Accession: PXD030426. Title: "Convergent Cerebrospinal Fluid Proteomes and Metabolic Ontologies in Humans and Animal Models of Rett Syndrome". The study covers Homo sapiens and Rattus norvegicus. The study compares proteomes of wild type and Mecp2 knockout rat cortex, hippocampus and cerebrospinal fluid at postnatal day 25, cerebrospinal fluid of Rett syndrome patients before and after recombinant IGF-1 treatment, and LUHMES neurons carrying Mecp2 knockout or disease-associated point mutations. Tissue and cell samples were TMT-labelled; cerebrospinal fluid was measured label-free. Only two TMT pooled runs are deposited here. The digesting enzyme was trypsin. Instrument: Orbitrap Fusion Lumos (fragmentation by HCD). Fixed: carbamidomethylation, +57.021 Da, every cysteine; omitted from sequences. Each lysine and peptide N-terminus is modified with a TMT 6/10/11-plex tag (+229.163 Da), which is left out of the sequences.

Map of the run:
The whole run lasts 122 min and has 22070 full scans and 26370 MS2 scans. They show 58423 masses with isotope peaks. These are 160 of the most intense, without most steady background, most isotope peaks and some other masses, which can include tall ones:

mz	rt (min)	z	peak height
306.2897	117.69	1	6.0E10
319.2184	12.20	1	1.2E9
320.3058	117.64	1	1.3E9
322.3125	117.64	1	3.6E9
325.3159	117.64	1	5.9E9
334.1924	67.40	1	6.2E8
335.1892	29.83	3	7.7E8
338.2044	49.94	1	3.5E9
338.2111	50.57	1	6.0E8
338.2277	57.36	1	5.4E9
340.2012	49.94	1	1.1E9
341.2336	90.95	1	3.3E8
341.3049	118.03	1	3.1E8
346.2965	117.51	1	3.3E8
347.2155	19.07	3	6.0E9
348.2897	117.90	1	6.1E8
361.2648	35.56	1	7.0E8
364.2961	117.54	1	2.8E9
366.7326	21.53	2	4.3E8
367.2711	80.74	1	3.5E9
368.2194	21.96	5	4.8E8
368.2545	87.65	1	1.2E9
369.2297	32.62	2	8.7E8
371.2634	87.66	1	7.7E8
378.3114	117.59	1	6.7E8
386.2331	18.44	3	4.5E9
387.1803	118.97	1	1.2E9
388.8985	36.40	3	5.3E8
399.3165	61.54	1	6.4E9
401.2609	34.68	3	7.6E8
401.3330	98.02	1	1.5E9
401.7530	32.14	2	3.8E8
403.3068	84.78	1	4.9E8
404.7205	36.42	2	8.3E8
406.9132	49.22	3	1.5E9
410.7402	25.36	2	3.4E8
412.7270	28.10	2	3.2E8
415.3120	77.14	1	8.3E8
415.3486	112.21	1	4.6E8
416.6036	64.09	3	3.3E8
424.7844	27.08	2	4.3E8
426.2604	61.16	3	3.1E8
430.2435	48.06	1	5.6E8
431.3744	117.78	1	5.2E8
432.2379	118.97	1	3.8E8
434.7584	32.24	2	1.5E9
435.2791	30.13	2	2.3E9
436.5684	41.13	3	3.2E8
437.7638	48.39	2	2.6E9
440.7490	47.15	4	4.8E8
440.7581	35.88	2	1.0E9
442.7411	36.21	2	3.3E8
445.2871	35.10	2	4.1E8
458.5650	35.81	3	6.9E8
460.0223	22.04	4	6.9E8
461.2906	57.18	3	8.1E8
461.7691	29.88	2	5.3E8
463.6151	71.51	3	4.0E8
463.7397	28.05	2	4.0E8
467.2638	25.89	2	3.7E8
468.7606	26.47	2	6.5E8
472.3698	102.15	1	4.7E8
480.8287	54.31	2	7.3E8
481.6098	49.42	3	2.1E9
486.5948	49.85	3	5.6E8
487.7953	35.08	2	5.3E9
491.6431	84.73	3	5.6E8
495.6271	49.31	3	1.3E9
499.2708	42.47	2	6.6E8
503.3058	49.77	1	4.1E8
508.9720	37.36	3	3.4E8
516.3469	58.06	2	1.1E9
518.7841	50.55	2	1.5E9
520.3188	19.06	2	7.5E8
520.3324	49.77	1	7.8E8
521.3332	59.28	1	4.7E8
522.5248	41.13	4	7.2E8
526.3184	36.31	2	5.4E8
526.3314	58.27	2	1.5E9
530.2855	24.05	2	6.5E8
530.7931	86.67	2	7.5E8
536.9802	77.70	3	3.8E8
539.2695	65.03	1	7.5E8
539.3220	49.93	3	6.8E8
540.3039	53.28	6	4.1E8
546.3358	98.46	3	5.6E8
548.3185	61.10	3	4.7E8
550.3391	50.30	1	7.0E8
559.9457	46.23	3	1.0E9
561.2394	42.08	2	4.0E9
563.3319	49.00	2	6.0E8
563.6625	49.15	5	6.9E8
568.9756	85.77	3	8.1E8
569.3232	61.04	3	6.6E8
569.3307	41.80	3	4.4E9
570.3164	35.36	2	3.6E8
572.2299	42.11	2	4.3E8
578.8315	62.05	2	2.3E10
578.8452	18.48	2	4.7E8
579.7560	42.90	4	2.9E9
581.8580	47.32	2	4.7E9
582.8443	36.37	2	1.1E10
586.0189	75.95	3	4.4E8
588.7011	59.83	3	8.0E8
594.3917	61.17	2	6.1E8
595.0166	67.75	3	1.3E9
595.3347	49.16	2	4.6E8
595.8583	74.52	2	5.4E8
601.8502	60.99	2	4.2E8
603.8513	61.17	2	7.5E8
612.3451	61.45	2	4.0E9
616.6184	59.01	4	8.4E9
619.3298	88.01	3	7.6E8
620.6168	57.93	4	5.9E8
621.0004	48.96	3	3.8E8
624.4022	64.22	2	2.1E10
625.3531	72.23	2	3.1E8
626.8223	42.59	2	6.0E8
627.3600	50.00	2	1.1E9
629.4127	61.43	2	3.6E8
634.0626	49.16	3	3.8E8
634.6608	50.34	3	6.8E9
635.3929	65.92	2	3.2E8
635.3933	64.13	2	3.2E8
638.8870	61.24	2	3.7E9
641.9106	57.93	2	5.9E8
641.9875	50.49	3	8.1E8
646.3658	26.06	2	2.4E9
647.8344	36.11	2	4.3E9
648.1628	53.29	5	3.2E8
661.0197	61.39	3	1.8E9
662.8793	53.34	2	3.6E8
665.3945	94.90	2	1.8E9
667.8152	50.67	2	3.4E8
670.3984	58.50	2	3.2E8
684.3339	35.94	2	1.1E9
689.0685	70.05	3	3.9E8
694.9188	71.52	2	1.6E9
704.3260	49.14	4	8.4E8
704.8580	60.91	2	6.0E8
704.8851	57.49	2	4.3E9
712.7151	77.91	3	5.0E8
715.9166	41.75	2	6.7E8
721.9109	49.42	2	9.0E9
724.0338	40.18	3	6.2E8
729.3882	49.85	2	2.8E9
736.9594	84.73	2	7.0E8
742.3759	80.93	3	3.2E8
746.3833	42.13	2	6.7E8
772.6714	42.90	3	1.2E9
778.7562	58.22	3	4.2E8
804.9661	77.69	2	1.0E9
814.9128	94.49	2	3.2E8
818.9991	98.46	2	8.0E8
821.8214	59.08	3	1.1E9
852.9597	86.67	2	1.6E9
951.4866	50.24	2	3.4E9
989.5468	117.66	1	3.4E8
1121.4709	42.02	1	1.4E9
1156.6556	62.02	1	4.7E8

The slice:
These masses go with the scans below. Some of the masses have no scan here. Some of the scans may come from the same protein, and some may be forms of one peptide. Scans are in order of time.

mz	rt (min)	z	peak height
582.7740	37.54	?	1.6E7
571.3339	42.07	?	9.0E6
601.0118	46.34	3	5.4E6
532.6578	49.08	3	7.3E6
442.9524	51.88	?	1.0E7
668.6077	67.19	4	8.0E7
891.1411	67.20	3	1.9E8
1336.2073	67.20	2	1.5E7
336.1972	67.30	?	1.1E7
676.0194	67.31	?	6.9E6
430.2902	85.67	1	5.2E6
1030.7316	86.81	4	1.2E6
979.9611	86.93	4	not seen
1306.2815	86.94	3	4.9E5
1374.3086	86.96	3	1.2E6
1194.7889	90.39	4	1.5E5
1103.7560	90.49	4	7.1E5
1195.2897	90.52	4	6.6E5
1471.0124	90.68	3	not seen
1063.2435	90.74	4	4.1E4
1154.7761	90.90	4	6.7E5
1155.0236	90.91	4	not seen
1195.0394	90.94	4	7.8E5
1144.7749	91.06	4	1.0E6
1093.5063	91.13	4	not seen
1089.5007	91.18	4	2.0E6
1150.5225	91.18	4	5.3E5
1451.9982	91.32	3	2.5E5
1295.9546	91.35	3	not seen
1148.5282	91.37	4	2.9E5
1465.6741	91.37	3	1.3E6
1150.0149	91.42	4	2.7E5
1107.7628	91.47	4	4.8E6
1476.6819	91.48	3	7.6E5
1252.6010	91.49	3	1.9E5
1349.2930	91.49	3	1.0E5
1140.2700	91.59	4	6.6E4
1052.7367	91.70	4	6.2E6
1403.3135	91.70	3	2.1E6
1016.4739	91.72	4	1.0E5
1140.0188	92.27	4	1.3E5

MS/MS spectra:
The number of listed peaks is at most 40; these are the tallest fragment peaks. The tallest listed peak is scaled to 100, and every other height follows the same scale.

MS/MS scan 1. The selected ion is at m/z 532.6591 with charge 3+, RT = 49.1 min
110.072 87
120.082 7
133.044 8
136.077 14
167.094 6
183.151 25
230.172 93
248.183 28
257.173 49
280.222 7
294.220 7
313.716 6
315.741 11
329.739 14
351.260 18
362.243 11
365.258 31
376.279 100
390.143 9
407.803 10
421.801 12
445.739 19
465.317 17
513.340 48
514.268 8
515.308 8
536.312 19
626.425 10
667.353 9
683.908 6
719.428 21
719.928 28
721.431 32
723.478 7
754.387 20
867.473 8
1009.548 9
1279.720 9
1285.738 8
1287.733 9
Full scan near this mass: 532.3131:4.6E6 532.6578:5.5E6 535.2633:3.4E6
Peaks accounted for: 133.044 -> imm. C(cam), 230.172 -> whole tag, 294.220 -> b1++, 329.739 -> b2++, 365.258 -> b3++, 376.279 -> y1+, 421.801 -> b4++, 465.317 -> b5++, 536.312 -> y2+, 667.353 -> y3+, 754.387 -> y4+, 867.473 -> y5+, 1009.548 -> y7+
Ranked matches:
1. KAALSMCK | 99%

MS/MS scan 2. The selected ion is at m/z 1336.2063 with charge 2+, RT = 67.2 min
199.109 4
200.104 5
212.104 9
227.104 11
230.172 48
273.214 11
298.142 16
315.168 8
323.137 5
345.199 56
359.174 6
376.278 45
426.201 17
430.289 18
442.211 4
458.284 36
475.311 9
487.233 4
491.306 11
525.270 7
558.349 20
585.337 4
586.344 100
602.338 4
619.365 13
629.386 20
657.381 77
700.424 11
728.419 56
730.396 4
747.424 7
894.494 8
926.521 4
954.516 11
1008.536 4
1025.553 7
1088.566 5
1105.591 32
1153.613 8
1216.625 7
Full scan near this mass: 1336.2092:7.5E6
Peaks accounted for: 199.109 -> internal PE-CO, 200.104 -> internal QA, 212.104 -> internal PN, 227.104 -> internal PE, 230.172 -> whole tag, 298.142 -> internal APE, 315.168 -> internal QVS, 345.199 -> b1+, 359.174 -> internal PNF, 376.278 -> y1+, 426.201 -> internal PEAQ, 430.289 -> a2+, 458.284 -> b2+, 487.233 -> internal QPNF, 491.306 -> y2+, 525.270 -> internal PEAQV, 558.349 -> a3+, 586.344 -> b3+, 602.338 -> y3-NH3+, 619.365 -> y3+, 629.386 -> a4+, 657.381 -> b4+, 700.424 -> a5+, 728.419 -> b5+, 730.396 -> y4-NH3+, 747.424 -> y4+, 894.494 -> y5+, 926.521 -> a7+, 954.516 -> b7+, 1008.536 -> y6+, 1025.553 -> b8+, 1088.566 -> y7-NH3+, 1105.591 -> y7+, 1153.613 -> b9+, 1216.625 -> y8-NH3+
Ranked matches:
1. DLQAAPEAQVSVQPNFQQDK | 99%

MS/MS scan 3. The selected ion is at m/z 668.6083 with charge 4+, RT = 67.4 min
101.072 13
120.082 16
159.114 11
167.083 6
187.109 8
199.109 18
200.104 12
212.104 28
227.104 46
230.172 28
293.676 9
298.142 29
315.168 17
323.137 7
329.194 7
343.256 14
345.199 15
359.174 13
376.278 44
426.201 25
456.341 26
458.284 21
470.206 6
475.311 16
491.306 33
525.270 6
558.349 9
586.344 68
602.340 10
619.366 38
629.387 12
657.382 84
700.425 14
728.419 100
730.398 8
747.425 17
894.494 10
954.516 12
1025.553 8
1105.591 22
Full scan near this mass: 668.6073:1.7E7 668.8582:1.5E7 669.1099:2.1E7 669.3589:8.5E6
The same neutral mass as scan 2, in a different charge state and at about the same time. The peaks in common include scan 2's b7+, b8+, y1+, y2+, y3+, y4+, y5+ and y7+.
Peaks accounted for: 101.072 -> imm. Q, 120.082 -> imm. F, 159.114 -> internal VS-CO, 187.109 -> internal VS, 199.109 -> internal PE-CO, 200.104 -> internal QA, 212.104 -> internal PN, 227.104 -> internal PE, 230.172 -> whole tag, 298.142 -> internal APE, 315.168 -> internal QVS, 345.199 -> b1+, 359.174 -> internal PNF, 376.278 -> y1+, 426.201 -> internal PEAQ, 458.284 -> b2+, 491.306 -> y2+, 525.270 -> internal PEAQV, 558.349 -> a3+, 586.344 -> b3+, 602.340 -> y3-NH3+, 619.366 -> y3+, 629.387 -> a4+, 657.382 -> b4+, 700.425 -> a5+, 728.419 -> b5+, 730.398 -> y4-NH3+, 747.425 -> y4+, 894.494 -> y5+, 954.516 -> b7+, 1025.553 -> b8+, 1105.591 -> y7+
Ranked matches:
1. DLQAAPEAQVSVQPNFQQDK | 99%

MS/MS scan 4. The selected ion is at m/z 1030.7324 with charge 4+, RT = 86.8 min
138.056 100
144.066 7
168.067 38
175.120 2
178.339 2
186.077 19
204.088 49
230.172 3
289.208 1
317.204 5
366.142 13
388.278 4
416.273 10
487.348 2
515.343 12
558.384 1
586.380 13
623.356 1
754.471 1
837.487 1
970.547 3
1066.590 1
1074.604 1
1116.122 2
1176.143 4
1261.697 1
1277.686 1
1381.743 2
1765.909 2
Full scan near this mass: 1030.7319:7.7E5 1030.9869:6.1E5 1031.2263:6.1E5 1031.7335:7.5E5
Peaks accounted for: 138.056 -> oxonium HexNAc fragment, 144.066 -> oxonium HexNAc fragment, 168.067 -> oxonium HexNAc-2H2O, 175.120 -> y1+, 186.077 -> oxonium HexNAc-H2O, 204.088 -> oxonium HexNAc, 230.172 -> whole tag, 289.208 -> a1+, 317.204 -> b1+, 366.142 -> oxonium HexHexNAc, 388.278 -> a2+, 416.273 -> b2+, 487.348 -> a3+, 515.343 -> b3+, 558.384 -> a4+, 586.380 -> b4+, 623.356 -> y5+, 754.471 -> b6+, 837.487 -> y7+, 970.547 -> b8+, 1074.604 -> Y0++, 1176.143 -> Y1++, 1277.686 -> Y2++
Ranked matches:
1. SVVAPATDGGLNLTSTFLR, glycosylated (about 1972 Da of glycan, composition uncertain) | 90%

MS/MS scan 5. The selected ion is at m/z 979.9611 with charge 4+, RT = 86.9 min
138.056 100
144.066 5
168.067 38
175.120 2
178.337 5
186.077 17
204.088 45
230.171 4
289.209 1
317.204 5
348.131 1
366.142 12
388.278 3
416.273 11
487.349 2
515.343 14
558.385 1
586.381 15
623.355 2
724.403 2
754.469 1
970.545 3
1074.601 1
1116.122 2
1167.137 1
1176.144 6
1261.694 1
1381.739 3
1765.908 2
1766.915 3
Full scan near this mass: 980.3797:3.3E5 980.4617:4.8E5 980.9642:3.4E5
Peaks accounted for: 138.056 -> oxonium HexNAc fragment, 144.066 -> oxonium HexNAc fragment, 168.067 -> oxonium HexNAc-2H2O, 175.120 -> y1+, 186.077 -> oxonium HexNAc-H2O, 204.088 -> oxonium HexNAc, 230.171 -> whole tag, 289.209 -> a1+, 317.204 -> b1+, 366.142 -> oxonium HexHexNAc, 388.278 -> a2+, 416.273 -> b2+, 487.349 -> a3+, 515.343 -> b3+, 558.385 -> a4+, 586.381 -> b4+, 623.355 -> y5+, 724.403 -> y6+, 754.469 -> b6+, 970.545 -> b8+, 1074.601 -> Y0++, 1176.144 -> Y1++
Ranked matches:
1. SVVAPATDGGLNLTSTFLR plus an N-glycan near 1769 Da; its composition is open | 90%

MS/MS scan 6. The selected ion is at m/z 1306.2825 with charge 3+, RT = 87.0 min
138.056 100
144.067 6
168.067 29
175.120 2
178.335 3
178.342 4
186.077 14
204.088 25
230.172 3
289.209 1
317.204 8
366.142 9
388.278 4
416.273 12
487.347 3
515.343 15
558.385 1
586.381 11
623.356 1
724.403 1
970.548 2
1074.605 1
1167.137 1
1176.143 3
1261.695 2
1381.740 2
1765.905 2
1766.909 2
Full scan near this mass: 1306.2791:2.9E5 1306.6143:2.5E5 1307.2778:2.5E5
Peaks accounted for: 138.056 -> oxonium HexNAc fragment, 144.067 -> oxonium HexNAc fragment, 168.067 -> oxonium HexNAc-2H2O, 175.120 -> y1+, 186.077 -> oxonium HexNAc-H2O, 204.088 -> oxonium HexNAc, 230.172 -> whole tag, 289.209 -> a1+, 317.204 -> b1+, 366.142 -> oxonium HexHexNAc, 388.278 -> a2+, 416.273 -> b2+, 487.347 -> a3+, 515.343 -> b3+, 558.385 -> a4+, 586.381 -> b4+, 623.356 -> y5+, 724.403 -> y6+, 970.548 -> b8+, 1074.605 -> Y0++, 1176.143 -> Y1++
Ranked matches:
1. SVVAPATDGGLNLTSTFLR, glycosylated (about 1769 Da of glycan, composition uncertain) | 90%

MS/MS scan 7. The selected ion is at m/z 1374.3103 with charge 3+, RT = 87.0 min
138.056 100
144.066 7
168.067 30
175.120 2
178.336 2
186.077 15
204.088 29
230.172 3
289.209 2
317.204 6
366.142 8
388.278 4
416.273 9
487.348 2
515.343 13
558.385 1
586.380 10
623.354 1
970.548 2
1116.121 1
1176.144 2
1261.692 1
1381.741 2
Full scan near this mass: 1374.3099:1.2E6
Peaks accounted for: no ion series assigned
Ranked matches: no peptide assigned

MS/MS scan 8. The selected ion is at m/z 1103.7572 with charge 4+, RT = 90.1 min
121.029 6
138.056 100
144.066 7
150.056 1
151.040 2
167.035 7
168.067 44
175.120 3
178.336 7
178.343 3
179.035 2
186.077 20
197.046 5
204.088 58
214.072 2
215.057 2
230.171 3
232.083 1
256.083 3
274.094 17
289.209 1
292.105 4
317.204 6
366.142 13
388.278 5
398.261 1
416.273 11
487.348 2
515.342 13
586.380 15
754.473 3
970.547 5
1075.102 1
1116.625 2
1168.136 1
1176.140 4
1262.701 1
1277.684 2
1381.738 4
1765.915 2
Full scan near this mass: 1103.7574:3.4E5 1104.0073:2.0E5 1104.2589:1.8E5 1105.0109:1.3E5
Peaks accounted for: 138.056 -> oxonium HexNAc fragment, 144.066 -> oxonium HexNAc fragment, 168.067 -> oxonium HexNAc-2H2O, 175.120 -> y1+, 186.077 -> oxonium HexNAc-H2O, 204.088 -> oxonium HexNAc, 230.171 -> whole tag, 289.209 -> a1+, 317.204 -> b1+, 366.142 -> oxonium HexHexNAc, 388.278 -> a2+, 398.261 -> b2-H2O+, 416.273 -> b2+, 487.348 -> a3+, 515.342 -> b3+, 586.380 -> b4+, 754.473 -> b6+, 970.547 -> b8+, 1176.140 -> Y1++, 1277.684 -> Y2++
Ranked matches:
1. SVVAPATDGGLNLTSTFLR, glycosylated (about 2264 Da of glycan, composition uncertain) | 90%

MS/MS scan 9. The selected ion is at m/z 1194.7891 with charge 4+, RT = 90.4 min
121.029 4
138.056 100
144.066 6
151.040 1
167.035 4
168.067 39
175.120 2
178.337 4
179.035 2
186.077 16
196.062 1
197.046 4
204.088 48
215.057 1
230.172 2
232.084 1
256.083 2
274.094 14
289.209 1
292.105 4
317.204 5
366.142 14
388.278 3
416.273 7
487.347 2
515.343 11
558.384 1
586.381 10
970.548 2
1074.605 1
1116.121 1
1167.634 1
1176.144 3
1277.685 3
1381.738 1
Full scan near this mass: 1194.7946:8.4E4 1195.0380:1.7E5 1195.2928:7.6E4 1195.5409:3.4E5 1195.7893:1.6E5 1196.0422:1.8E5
Peaks accounted for: 138.056 -> oxonium HexNAc fragment, 144.066 -> oxonium HexNAc fragment, 168.067 -> oxonium HexNAc-2H2O, 175.120 -> y1+, 186.077 -> oxonium HexNAc-H2O, 204.088 -> oxonium HexNAc, 230.172 -> whole tag, 274.094 -> oxonium NeuAc-H2O, 289.209 -> a1+, 292.105 -> oxonium NeuAc, 317.204 -> b1+, 366.142 -> oxonium HexHexNAc, 388.278 -> a2+, 416.273 -> b2+, 487.347 -> a3+, 515.343 -> b3+, 558.384 -> a4+, 586.381 -> b4+, 970.548 -> b8+, 1074.605 -> Y0++, 1176.144 -> Y1++, 1277.685 -> Y2++
Ranked matches:
1. SVVAPATDGGLNLTSTFLR carrying about 2628 Da of N-glycan of unsettled composition | 90%

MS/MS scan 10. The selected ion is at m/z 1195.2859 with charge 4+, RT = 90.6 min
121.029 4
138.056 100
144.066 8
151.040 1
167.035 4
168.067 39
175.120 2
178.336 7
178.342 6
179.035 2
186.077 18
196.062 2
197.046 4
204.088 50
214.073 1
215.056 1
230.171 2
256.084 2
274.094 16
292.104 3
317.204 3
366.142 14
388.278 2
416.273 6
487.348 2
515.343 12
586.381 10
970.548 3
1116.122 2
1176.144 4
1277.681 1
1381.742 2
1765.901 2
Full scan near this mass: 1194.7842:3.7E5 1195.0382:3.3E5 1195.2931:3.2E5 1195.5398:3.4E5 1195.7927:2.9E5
Peaks accounted for: 138.056 -> oxonium HexNAc fragment, 144.066 -> oxonium HexNAc fragment, 168.067 -> oxonium HexNAc-2H2O, 175.120 -> y1+, 186.077 -> oxonium HexNAc-H2O, 204.088 -> oxonium HexNAc, 230.171 -> whole tag, 317.204 -> b1+, 366.142 -> oxonium HexHexNAc, 388.278 -> a2+, 416.273 -> b2+, 487.348 -> a3+, 515.343 -> b3+, 586.381 -> b4+, 970.548 -> b8+, 1176.144 -> Y1++, 1277.681 -> Y2++
Ranked matches:
1. SVVAPATDGGLNLTSTFLR carrying about 2629 Da of N-glycan of unsettled composition, taking the precursor as the M+1 isotope peak | 90%

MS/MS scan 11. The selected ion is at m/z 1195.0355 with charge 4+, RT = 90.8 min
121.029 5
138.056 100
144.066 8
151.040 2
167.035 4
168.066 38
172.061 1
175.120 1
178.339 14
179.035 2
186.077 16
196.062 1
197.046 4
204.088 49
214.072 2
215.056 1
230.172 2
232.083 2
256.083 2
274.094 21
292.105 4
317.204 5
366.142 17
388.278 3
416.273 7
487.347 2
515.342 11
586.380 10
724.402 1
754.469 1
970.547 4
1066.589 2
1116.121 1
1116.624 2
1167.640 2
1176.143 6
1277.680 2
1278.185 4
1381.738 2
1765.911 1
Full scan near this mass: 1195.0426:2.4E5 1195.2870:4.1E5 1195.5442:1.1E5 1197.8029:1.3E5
Peaks accounted for: 138.056 -> oxonium HexNAc fragment, 144.066 -> oxonium HexNAc fragment, 168.066 -> oxonium HexNAc-2H2O, 175.120 -> y1+, 186.077 -> oxonium HexNAc-H2O, 204.088 -> oxonium HexNAc, 230.172 -> whole tag, 317.204 -> b1+, 366.142 -> oxonium HexHexNAc, 388.278 -> a2+, 416.273 -> b2+, 487.347 -> a3+, 515.342 -> b3+, 586.380 -> b4+, 724.402 -> y6+, 754.469 -> b6+, 970.547 -> b8+, 1176.143 -> Y1++, 1277.680 -> Y2++, 1278.185 -> Y2++ iso1
Ranked matches:
1. SVVAPATDGGLNLTSTFLR plus an N-glycan near 2629 Da; its composition is open | 90%

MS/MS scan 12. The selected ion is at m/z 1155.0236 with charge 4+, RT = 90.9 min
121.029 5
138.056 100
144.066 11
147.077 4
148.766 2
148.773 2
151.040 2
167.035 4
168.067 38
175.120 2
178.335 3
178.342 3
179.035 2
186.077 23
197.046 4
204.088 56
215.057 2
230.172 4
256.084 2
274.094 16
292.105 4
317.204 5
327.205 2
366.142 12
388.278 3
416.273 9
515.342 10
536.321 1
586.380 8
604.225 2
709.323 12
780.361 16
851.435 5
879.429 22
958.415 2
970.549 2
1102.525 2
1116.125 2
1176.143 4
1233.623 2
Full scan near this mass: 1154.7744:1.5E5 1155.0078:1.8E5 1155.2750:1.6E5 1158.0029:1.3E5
Peaks accounted for: no ion series assigned
Ranked matches: not identified

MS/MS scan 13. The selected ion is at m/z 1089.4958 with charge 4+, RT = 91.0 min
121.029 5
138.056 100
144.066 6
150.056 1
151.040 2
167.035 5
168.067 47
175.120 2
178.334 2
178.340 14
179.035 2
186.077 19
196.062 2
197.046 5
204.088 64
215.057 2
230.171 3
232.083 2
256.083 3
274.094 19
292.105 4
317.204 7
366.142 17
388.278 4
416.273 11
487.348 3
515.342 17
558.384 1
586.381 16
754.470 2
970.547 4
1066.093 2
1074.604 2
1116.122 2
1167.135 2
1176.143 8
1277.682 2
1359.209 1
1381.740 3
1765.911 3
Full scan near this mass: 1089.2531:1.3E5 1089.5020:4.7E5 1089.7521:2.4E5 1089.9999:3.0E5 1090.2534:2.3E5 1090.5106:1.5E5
Peaks accounted for: 138.056 -> oxonium HexNAc fragment, 144.066 -> oxonium HexNAc fragment, 168.067 -> oxonium HexNAc-2H2O, 175.120 -> y1+, 186.077 -> oxonium HexNAc-H2O, 204.088 -> oxonium HexNAc, 230.171 -> whole tag, 274.094 -> oxonium NeuAc-H2O, 292.105 -> oxonium NeuAc, 317.204 -> b1+, 366.142 -> oxonium HexHexNAc, 388.278 -> a2+, 416.273 -> b2+, 487.348 -> a3+, 515.342 -> b3+, 558.384 -> a4+, 586.381 -> b4+, 754.470 -> b6+, 970.547 -> b8+, 1074.604 -> Y0++, 1176.143 -> Y1++, 1277.682 -> Y2++
Ranked matches:
1. SVVAPATDGGLN[+2204.7724]LTSTFLR isolated at M+2 | 90%

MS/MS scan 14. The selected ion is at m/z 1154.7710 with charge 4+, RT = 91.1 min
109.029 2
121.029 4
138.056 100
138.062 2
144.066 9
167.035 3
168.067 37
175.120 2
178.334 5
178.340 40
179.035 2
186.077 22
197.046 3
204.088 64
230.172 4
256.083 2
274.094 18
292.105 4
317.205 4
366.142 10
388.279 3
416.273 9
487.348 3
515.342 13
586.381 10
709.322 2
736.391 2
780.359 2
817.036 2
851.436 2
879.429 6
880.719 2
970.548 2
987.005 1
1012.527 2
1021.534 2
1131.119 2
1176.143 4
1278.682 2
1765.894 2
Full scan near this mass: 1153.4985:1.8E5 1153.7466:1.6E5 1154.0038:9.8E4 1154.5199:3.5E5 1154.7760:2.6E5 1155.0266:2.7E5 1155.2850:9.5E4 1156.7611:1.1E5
Peaks accounted for: no ion series assigned
Ranked matches: not identified

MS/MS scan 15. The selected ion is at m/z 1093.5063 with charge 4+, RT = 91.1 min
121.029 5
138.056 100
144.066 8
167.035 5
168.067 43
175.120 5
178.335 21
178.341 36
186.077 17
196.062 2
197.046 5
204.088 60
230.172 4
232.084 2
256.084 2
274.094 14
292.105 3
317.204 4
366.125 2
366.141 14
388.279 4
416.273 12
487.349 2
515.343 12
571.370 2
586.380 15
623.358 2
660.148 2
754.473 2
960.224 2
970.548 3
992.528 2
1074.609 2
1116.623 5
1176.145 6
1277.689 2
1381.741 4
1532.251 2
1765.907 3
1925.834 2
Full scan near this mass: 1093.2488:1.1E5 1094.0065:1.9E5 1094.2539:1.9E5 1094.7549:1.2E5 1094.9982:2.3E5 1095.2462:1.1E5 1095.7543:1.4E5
Peaks accounted for: 138.056 -> oxonium HexNAc fragment, 144.066 -> oxonium HexNAc fragment, 168.067 -> oxonium HexNAc-2H2O, 175.120 -> y1+, 186.077 -> oxonium HexNAc-H2O, 204.088 -> oxonium HexNAc, 230.172 -> whole tag, 317.204 -> b1+, 366.141 -> oxonium HexHexNAc, 388.279 -> a2+, 416.273 -> b2+, 487.349 -> a3+, 515.343 -> b3+, 586.380 -> b4+, 623.358 -> y5+, 754.473 -> b6+, 970.548 -> b8+, 1074.609 -> Y0++, 1176.145 -> Y1++, 1277.689 -> Y2++
Ranked matches:
1. SVVAPATDGGLNLTSTFLR carrying about 2223 Da of N-glycan of unsettled composition | 90%

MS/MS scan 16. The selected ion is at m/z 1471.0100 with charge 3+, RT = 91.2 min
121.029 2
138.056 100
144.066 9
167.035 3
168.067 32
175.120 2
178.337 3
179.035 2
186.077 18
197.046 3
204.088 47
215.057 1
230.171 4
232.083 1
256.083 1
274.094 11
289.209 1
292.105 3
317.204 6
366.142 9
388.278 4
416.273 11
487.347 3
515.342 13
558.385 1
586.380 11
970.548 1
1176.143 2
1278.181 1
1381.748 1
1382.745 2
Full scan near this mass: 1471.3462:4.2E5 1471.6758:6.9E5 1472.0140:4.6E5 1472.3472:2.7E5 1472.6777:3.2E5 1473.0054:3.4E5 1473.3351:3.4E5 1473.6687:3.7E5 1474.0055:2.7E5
Peaks accounted for: no ion series assigned
Ranked matches: none found

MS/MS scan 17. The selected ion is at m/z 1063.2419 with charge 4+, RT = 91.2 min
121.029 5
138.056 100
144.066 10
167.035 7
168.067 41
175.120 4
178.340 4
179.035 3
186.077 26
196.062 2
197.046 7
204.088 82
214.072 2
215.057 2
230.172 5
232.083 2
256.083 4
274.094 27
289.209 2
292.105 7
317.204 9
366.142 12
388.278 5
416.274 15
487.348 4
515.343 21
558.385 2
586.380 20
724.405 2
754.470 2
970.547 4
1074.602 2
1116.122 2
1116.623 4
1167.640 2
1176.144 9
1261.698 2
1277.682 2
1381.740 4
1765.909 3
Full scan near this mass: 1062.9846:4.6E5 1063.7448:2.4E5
Peaks accounted for: 138.056 -> oxonium HexNAc fragment, 144.066 -> oxonium HexNAc fragment, 168.067 -> oxonium HexNAc-2H2O, 175.120 -> y1+, 186.077 -> oxonium HexNAc-H2O, 204.088 -> oxonium HexNAc, 230.172 -> whole tag, 289.209 -> a1+, 317.204 -> b1+, 366.142 -> oxonium HexHexNAc, 388.278 -> a2+, 416.274 -> b2+, 487.348 -> a3+, 515.343 -> b3+, 558.385 -> a4+, 586.380 -> b4+, 724.405 -> y6+, 754.470 -> b6+, 970.547 -> b8+, 1074.602 -> Y0++, 1176.144 -> Y1++, 1277.682 -> Y2++
Ranked matches:
1. SVVAPATDGGLNLTSTFLR carrying about 2102 Da of N-glycan of unsettled composition | 90%

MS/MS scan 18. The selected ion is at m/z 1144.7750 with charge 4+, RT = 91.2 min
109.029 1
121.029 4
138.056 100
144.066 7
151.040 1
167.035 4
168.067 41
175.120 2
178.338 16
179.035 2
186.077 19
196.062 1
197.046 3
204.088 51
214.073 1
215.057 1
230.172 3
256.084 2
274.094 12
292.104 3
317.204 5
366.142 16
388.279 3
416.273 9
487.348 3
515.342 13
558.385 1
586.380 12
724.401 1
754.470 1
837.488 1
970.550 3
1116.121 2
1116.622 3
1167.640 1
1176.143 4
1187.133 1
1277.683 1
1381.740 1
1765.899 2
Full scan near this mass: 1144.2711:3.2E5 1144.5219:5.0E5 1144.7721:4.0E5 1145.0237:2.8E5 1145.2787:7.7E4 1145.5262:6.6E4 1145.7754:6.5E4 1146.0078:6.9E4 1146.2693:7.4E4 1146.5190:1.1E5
Peaks accounted for: 138.056 -> oxonium HexNAc fragment, 144.066 -> oxonium HexNAc fragment, 168.067 -> oxonium HexNAc-2H2O, 175.120 -> y1+, 186.077 -> oxonium HexNAc-H2O, 204.088 -> oxonium HexNAc, 230.172 -> whole tag, 317.204 -> b1+, 366.142 -> oxonium HexHexNAc, 388.279 -> a2+, 416.273 -> b2+, 487.348 -> a3+, 515.342 -> b3+, 558.385 -> a4+, 586.380 -> b4+, 724.401 -> y6+, 754.470 -> b6+, 837.488 -> y7+, 970.550 -> b8+, 1176.143 -> Y1++, 1277.683 -> Y2++
Ranked matches:
1. SVVAPATDGGLNLTSTFLR with an N-glycan of about 2426 Da, composition not settled, taking the precursor as the M+2 isotope peak | 90%

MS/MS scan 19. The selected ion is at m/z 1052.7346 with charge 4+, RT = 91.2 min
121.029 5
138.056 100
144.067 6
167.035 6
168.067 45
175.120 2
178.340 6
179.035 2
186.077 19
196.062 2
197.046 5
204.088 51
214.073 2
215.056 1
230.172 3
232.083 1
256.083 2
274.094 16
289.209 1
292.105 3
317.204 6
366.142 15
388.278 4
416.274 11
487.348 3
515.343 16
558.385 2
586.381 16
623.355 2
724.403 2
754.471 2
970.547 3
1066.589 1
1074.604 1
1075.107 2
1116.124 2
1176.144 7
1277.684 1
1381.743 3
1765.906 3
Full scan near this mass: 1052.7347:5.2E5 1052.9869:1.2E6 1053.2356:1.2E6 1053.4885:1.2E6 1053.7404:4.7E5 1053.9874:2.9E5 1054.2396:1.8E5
Peaks accounted for: 138.056 -> oxonium HexNAc fragment, 144.067 -> oxonium HexNAc fragment, 168.067 -> oxonium HexNAc-2H2O, 175.120 -> y1+, 186.077 -> oxonium HexNAc-H2O, 204.088 -> oxonium HexNAc, 230.172 -> whole tag, 274.094 -> oxonium NeuAc-H2O, 289.209 -> a1+, 292.105 -> oxonium NeuAc, 317.204 -> b1+, 366.142 -> oxonium HexHexNAc, 388.278 -> a2+, 416.274 -> b2+, 487.348 -> a3+, 515.343 -> b3+, 558.385 -> a4+, 586.381 -> b4+, 623.355 -> y5+, 724.403 -> y6+, 754.471 -> b6+, 970.547 -> b8+, 1066.589 -> b10-H2O+, 1074.604 -> Y0++, 1075.107 -> Y0++ iso1, 1176.144 -> Y1++, 1277.684 -> Y2++
Ranked matches:
1. SVVAPATDGGLNLTSTFLR plus an N-glycan near 2060 Da; its composition is open | 90%

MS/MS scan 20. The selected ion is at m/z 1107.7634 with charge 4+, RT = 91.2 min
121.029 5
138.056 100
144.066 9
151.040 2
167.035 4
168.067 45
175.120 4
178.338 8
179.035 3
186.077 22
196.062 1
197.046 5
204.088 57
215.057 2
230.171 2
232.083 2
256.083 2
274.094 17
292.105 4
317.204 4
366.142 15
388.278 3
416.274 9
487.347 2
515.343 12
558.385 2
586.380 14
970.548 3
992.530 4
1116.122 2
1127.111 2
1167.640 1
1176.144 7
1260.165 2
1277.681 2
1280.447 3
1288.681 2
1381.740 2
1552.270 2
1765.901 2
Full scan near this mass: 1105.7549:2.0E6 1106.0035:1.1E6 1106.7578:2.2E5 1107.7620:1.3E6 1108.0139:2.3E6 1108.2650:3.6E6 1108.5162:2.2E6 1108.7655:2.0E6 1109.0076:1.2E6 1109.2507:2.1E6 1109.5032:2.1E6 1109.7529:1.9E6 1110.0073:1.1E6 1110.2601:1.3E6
Peaks accounted for: 138.056 -> oxonium HexNAc fragment, 144.066 -> oxonium HexNAc fragment, 168.067 -> oxonium HexNAc-2H2O, 175.120 -> y1+, 186.077 -> oxonium HexNAc-H2O, 204.088 -> oxonium HexNAc, 230.171 -> whole tag, 317.204 -> b1+, 366.142 -> oxonium HexHexNAc, 388.278 -> a2+, 416.274 -> b2+, 487.347 -> a3+, 515.343 -> b3+, 558.385 -> a4+, 586.380 -> b4+, 970.548 -> b8+, 1176.144 -> Y1++, 1277.681 -> Y2++
Ranked matches:
1. SVVAPATDGGLNLTSTFLR carrying about 2280 Da of N-glycan of unsettled composition | 90%

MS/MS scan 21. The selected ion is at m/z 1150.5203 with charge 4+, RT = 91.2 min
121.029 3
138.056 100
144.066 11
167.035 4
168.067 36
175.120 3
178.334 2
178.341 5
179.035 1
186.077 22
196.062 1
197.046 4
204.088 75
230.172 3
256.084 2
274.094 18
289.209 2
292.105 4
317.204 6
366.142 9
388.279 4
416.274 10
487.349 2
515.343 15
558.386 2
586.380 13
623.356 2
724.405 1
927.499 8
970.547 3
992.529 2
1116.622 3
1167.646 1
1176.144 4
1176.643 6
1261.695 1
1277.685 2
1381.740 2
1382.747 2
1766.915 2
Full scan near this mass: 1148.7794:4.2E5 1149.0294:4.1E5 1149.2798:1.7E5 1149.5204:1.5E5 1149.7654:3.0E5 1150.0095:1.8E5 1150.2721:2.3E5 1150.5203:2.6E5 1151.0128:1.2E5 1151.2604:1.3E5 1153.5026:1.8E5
Peaks accounted for: 138.056 -> oxonium HexNAc fragment, 144.066 -> oxonium HexNAc fragment, 168.067 -> oxonium HexNAc-2H2O, 175.120 -> y1+, 186.077 -> oxonium HexNAc-H2O, 204.088 -> oxonium HexNAc, 230.172 -> whole tag, 274.094 -> oxonium NeuAc-H2O, 289.209 -> a1+, 292.105 -> oxonium NeuAc, 317.204 -> b1+, 366.142 -> oxonium HexHexNAc, 388.279 -> a2+, 416.274 -> b2+, 487.349 -> a3+, 515.343 -> b3+, 558.386 -> a4+, 586.380 -> b4+, 623.356 -> y5+, 724.405 -> y6+, 970.547 -> b8+, 1176.144 -> Y1++, 1176.643 -> Y1++ iso1, 1277.685 -> Y2++
Ranked matches:
1. SVVAPATDGGLN[+2448.8784]LTSTFLR isolated at M+2 | 90%

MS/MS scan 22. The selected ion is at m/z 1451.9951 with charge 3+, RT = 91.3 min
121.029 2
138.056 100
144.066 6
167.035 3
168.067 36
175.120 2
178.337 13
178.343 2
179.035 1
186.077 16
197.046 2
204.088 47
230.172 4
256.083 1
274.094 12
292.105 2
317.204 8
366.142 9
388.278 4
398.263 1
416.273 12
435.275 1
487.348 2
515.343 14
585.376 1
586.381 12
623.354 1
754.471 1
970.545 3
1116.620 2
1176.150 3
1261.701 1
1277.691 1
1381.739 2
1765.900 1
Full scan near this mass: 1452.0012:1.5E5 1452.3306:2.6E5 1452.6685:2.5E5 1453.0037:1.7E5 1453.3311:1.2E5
Peaks accounted for: 138.056 -> oxonium HexNAc fragment, 144.066 -> oxonium HexNAc fragment, 168.067 -> oxonium HexNAc-2H2O, 175.120 -> y1+, 186.077 -> oxonium HexNAc-H2O, 204.088 -> oxonium HexNAc, 230.172 -> whole tag, 274.094 -> oxonium NeuAc-H2O, 292.105 -> oxonium NeuAc, 317.204 -> b1+, 366.142 -> oxonium HexHexNAc, 388.278 -> a2+, 398.263 -> b2-H2O+, 416.273 -> b2+, 435.275 -> y3+, 487.348 -> a3+, 515.343 -> b3+, 586.381 -> b4+, 623.354 -> y5+, 754.471 -> b6+, 970.545 -> b8+, 1176.150 -> Y1++, 1277.691 -> Y2++
Ranked matches:
1. SVVAPATDGGLN[+2204.7724]LTSTFLR isolated at M+1 | 90%

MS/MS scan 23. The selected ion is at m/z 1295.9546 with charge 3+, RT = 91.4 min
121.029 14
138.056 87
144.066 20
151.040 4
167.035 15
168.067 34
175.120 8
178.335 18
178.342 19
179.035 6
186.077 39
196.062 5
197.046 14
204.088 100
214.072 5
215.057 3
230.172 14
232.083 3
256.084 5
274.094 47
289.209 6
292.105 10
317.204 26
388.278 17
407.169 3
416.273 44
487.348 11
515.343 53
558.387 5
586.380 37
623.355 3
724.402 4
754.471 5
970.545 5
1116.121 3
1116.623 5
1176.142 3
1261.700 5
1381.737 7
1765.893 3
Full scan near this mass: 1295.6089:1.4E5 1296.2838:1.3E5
Peaks accounted for: no ion series assigned
Ranked matches: no reliable match

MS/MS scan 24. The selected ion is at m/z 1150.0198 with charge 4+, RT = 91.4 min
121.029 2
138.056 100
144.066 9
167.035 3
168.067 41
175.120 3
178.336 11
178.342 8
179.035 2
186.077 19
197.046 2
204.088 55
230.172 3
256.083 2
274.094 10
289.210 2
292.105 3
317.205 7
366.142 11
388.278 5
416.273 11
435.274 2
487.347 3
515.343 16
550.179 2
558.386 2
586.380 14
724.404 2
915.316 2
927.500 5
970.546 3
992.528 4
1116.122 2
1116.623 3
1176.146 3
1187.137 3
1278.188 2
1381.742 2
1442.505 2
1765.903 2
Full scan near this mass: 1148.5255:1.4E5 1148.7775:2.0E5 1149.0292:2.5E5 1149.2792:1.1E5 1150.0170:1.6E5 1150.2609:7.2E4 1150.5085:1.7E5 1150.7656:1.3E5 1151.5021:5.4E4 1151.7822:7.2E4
Peaks accounted for: no ion series assigned
Ranked matches: not identified

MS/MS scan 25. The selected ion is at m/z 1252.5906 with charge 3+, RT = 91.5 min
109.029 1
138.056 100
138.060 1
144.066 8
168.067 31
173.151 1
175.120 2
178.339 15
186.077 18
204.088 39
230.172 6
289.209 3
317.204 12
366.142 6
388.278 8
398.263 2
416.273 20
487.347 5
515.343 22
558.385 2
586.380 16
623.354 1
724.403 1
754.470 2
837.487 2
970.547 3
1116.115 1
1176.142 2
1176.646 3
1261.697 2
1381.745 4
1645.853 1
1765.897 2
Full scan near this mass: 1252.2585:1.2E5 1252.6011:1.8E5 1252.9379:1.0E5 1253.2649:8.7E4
Peaks accounted for: no ion series assigned
Ranked matches: no reliable match

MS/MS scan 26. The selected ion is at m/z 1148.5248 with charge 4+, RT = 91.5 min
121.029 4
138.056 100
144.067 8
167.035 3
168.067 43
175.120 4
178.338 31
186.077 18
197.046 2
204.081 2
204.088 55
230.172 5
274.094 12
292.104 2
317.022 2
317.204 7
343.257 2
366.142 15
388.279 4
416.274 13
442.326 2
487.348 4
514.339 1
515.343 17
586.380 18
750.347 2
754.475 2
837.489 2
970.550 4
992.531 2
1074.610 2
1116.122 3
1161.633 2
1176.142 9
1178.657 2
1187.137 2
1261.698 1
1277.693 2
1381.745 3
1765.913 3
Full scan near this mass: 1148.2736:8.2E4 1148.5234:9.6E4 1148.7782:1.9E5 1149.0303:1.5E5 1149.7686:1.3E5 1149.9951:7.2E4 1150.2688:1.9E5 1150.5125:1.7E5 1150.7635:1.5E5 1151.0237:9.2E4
Peaks accounted for: 138.056 -> oxonium HexNAc fragment, 144.067 -> oxonium HexNAc fragment, 168.067 -> oxonium HexNAc-2H2O, 175.120 -> y1+, 186.077 -> oxonium HexNAc-H2O, 204.088 -> oxonium HexNAc, 230.172 -> whole tag, 274.094 -> oxonium NeuAc-H2O, 292.104 -> oxonium NeuAc, 317.204 -> b1+, 366.142 -> oxonium HexHexNAc, 388.279 -> a2+, 416.274 -> b2+, 487.348 -> a3+, 515.343 -> b3+, 586.380 -> b4+, 754.475 -> b6+, 837.489 -> y7+, 970.550 -> b8+, 1074.610 -> Y0++, 1161.633 -> y11-NH3+, 1176.142 -> Y1++, 1178.657 -> y11+, 1277.693 -> Y2++
Ranked matches:
1. SVVAPATDGGLN[+2440.8621]LTSTFLR isolated at M+2 | 90%

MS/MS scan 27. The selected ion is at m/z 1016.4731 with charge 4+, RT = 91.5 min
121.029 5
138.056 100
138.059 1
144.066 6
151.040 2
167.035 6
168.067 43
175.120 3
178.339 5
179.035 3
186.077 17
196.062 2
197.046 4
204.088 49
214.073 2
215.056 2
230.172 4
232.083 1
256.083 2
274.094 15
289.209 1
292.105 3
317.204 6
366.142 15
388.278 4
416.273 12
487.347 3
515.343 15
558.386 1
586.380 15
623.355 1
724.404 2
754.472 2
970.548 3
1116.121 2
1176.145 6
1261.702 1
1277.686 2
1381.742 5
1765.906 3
Peaks accounted for: 138.056 -> oxonium HexNAc fragment, 144.066 -> oxonium HexNAc fragment, 168.067 -> oxonium HexNAc-2H2O, 175.120 -> y1+, 186.077 -> oxonium HexNAc-H2O, 204.088 -> oxonium HexNAc, 230.172 -> whole tag, 274.094 -> oxonium NeuAc-H2O, 289.209 -> a1+, 292.105 -> oxonium NeuAc, 317.204 -> b1+, 366.142 -> oxonium HexHexNAc, 388.278 -> a2+, 416.273 -> b2+, 487.347 -> a3+, 515.343 -> b3+, 558.386 -> a4+, 586.380 -> b4+, 623.355 -> y5+, 724.404 -> y6+, 754.472 -> b6+, 970.548 -> b8+, 1176.145 -> Y1++, 1277.686 -> Y2++
Ranked matches:
1. SVVAPATDGGLN[+1913.6770]LTSTFLR isolated at M+1 | 90%

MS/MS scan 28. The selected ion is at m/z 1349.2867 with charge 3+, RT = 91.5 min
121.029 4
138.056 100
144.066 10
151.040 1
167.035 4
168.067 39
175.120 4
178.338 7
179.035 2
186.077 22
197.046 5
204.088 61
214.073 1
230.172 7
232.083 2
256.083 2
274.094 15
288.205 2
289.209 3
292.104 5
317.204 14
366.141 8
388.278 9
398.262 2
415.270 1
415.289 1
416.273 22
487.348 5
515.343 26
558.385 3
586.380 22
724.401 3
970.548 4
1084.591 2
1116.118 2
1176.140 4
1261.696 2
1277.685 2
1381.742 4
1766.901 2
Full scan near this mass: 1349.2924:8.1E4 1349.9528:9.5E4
Peaks accounted for: 138.056 -> oxonium HexNAc fragment, 144.066 -> oxonium HexNAc fragment, 168.067 -> oxonium HexNAc-2H2O, 175.120 -> y1+, 186.077 -> oxonium HexNAc-H2O, 204.088 -> oxonium HexNAc, 230.172 -> whole tag, 274.094 -> oxonium NeuAc-H2O, 288.205 -> y2+, 289.209 -> a1+, 292.104 -> oxonium NeuAc, 317.204 -> b1+, 366.141 -> oxonium HexHexNAc, 388.278 -> a2+, 398.262 -> b2-H2O+, 416.273 -> b2+, 487.348 -> a3+, 515.343 -> b3+, 558.385 -> a4+, 586.380 -> b4+, 724.401 -> y6+, 970.548 -> b8+, 1084.591 -> b10+, 1176.140 -> Y1++, 1277.685 -> Y2++
Ranked matches:
1. SVVAPATDGGLNLTSTFLR, glycosylated (about 1898 Da of glycan, composition uncertain) | 90%

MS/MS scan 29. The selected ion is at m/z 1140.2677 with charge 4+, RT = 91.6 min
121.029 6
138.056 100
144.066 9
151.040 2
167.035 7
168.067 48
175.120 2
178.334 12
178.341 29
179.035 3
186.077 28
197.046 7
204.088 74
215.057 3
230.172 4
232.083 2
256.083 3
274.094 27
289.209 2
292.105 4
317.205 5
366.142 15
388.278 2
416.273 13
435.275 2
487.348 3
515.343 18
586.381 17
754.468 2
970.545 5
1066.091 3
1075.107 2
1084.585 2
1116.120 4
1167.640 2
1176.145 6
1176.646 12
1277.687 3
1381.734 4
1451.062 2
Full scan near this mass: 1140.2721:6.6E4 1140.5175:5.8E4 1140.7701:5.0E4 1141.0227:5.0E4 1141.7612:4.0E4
Peaks accounted for: 138.056 -> oxonium HexNAc fragment, 144.066 -> oxonium HexNAc fragment, 168.067 -> oxonium HexNAc-2H2O, 175.120 -> y1+, 186.077 -> oxonium HexNAc-H2O, 204.088 -> oxonium HexNAc, 230.172 -> whole tag, 274.094 -> oxonium NeuAc-H2O, 289.209 -> a1+, 292.105 -> oxonium NeuAc, 317.205 -> b1+, 366.142 -> oxonium HexHexNAc, 388.278 -> a2+, 416.273 -> b2+, 435.275 -> y3+, 487.348 -> a3+, 515.343 -> b3+, 586.381 -> b4+, 754.468 -> b6+, 970.545 -> b8+, 1084.585 -> b10+, 1176.145 -> Y1++, 1176.646 -> Y1++ iso1, 1277.687 -> Y2++
Ranked matches:
1. SVVAPATDGGLN[+2407.8518]LTSTFLR isolated at M+2 | 90%

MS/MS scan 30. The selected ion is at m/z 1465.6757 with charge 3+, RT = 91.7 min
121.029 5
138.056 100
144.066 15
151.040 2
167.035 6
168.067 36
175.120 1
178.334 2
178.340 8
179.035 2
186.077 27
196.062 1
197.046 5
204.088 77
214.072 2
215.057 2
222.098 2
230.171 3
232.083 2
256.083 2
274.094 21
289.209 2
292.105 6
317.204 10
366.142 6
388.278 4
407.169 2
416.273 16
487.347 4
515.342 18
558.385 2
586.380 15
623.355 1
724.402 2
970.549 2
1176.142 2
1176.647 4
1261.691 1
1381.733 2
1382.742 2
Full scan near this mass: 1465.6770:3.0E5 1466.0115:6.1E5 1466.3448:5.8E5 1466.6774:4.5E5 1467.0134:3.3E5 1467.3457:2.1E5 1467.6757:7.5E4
Peaks accounted for: no ion series assigned
Ranked matches: none found

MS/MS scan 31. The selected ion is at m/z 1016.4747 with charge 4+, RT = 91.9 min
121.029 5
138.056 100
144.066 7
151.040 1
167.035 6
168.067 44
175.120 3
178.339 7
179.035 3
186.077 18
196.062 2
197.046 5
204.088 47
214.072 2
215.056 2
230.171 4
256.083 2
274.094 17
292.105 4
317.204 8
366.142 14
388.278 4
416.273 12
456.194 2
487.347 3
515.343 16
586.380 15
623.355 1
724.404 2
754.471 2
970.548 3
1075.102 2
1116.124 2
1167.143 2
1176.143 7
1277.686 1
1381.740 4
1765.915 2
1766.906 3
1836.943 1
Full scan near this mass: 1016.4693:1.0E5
Peaks accounted for: 138.056 -> oxonium HexNAc fragment, 144.066 -> oxonium HexNAc fragment, 168.067 -> oxonium HexNAc-2H2O, 175.120 -> y1+, 186.077 -> oxonium HexNAc-H2O, 204.088 -> oxonium HexNAc, 230.171 -> whole tag, 274.094 -> oxonium NeuAc-H2O, 292.105 -> oxonium NeuAc, 317.204 -> b1+, 366.142 -> oxonium HexHexNAc, 388.278 -> a2+, 416.273 -> b2+, 487.347 -> a3+, 515.343 -> b3+, 586.380 -> b4+, 623.355 -> y5+, 724.404 -> y6+, 754.471 -> b6+, 970.548 -> b8+, 1176.143 -> Y1++, 1277.686 -> Y2++
Ranked matches:
1. SVVAPATDGGLN[+1913.6770]LTSTFLR isolated at M+1 | 90%

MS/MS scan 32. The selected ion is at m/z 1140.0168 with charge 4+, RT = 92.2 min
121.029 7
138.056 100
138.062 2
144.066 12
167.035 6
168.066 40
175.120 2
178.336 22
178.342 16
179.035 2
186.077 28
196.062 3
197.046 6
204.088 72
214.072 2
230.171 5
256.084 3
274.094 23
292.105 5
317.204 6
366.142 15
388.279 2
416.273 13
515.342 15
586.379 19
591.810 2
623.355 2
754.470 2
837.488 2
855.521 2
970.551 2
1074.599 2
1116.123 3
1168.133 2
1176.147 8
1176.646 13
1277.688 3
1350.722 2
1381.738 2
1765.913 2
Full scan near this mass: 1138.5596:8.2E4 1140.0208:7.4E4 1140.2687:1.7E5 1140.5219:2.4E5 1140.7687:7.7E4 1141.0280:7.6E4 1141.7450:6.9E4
Peaks accounted for: 138.056 -> oxonium HexNAc fragment, 144.066 -> oxonium HexNAc fragment, 168.066 -> oxonium HexNAc-2H2O, 175.120 -> y1+, 186.077 -> oxonium HexNAc-H2O, 204.088 -> oxonium HexNAc, 230.171 -> whole tag, 274.094 -> oxonium NeuAc-H2O, 292.105 -> oxonium NeuAc, 317.204 -> b1+, 366.142 -> oxonium HexHexNAc, 388.279 -> a2+, 416.273 -> b2+, 515.342 -> b3+, 586.379 -> b4+, 623.355 -> y5+, 754.470 -> b6+, 837.488 -> y7+, 855.521 -> b7+, 970.551 -> b8+, 1074.599 -> Y0++, 1176.147 -> Y1++, 1176.646 -> Y1++ iso1, 1277.688 -> Y2++
Ranked matches:
1. SVVAPATDGGLN[+2407.8518]LTSTFLR isolated at M+1 | 90%

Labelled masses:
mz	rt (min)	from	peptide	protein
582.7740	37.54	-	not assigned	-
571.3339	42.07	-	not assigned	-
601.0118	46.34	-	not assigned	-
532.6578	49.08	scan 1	KAALSMCK	PTGDS
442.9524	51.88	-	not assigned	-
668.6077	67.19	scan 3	DLQAAPEAQVSVQPNFQQDK	PTGDS
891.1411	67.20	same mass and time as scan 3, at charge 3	DLQAAPEAQVSVQPNFQQDK	PTGDS
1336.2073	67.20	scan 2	DLQAAPEAQVSVQPNFQQDK	PTGDS
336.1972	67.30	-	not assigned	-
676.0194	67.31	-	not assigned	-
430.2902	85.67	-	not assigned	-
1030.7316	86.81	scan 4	SVVAPATDGGLNLTSTFLR with an N-glycan of about 1972 Da, composition not settled	PTGDS
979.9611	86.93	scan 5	SVVAPATDGGLNLTSTFLR, glycosylated (about 1769 Da of glycan, composition uncertain)	PTGDS
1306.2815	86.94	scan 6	SVVAPATDGGLNLTSTFLR, glycosylated (about 1769 Da of glycan, composition uncertain)	PTGDS
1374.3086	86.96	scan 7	not assigned	-
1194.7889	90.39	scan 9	SVVAPATDGGLNLTSTFLR plus an N-glycan near 2628 Da; its composition is open	PTGDS
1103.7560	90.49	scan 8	SVVAPATDGGLNLTSTFLR carrying about 2264 Da of N-glycan of unsettled composition	PTGDS
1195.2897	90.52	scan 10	SVVAPATDGGLNLTSTFLR, glycosylated (about 2629 Da of glycan, composition uncertain), taking the precursor as the M+1 isotope peak	PTGDS
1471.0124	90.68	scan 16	not assigned	-
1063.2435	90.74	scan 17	SVVAPATDGGLNLTSTFLR with an N-glycan of about 2102 Da, composition not settled	PTGDS
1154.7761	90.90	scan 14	not assigned	-
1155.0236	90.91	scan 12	not assigned	-
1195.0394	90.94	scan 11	SVVAPATDGGLNLTSTFLR with an N-glycan of about 2629 Da, composition not settled	PTGDS
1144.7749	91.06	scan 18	SVVAPATDGGLNLTSTFLR, glycosylated (about 2426 Da of glycan, composition uncertain), taking the precursor as the M+2 isotope peak	PTGDS
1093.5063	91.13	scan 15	SVVAPATDGGLNLTSTFLR, glycosylated (about 2223 Da of glycan, composition uncertain)	PTGDS
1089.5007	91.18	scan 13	SVVAPATDGGLN[+2204.7724]LTSTFLR isolated at M+2	PTGDS
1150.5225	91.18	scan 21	SVVAPATDGGLN[+2448.8784]LTSTFLR isolated at M+2	PTGDS
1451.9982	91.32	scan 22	SVVAPATDGGLN[+2204.7724]LTSTFLR isolated at M+1	PTGDS
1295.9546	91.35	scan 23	not assigned	-
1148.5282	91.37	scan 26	SVVAPATDGGLN[+2440.8621]LTSTFLR isolated at M+2	PTGDS
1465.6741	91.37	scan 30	not assigned	-
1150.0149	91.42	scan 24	not assigned	-
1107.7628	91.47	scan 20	SVVAPATDGGLNLTSTFLR with an N-glycan of about 2280 Da, composition not settled	PTGDS
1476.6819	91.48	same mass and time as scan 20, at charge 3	SVVAPATDGGLNLTSTFLR with an N-glycan of about 2280 Da, composition not settled	PTGDS
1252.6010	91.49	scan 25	not assigned	-
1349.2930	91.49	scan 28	SVVAPATDGGLNLTSTFLR with an N-glycan of about 1898 Da, composition not settled	PTGDS
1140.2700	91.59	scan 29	SVVAPATDGGLN[+2407.8518]LTSTFLR isolated at M+2	PTGDS
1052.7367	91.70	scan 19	SVVAPATDGGLNLTSTFLR carrying about 2060 Da of N-glycan of unsettled composition	PTGDS
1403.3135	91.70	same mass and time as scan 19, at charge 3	SVVAPATDGGLNLTSTFLR, glycosylated (about 2060 Da of glycan, composition uncertain)	PTGDS
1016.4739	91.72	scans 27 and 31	SVVAPATDGGLN[+1913.6770]LTSTFLR isolated at M+1	PTGDS
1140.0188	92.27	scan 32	SVVAPATDGGLN[+2407.8518]LTSTFLR isolated at M+1	PTGDS

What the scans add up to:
- Scans 1, 2, 3, 4, 5, 6, 8, 9, 10, 11, 13, 15, 17, 18, 19, 20, 21, 22, 26, 27, 28, 29, 31 and 32: 3 peptides of Prostaglandin-H2 D-isomerase (PTGDS, P41222, Homo sapiens). These scans cover residues 19-38 and 59-85 of its 190 residues.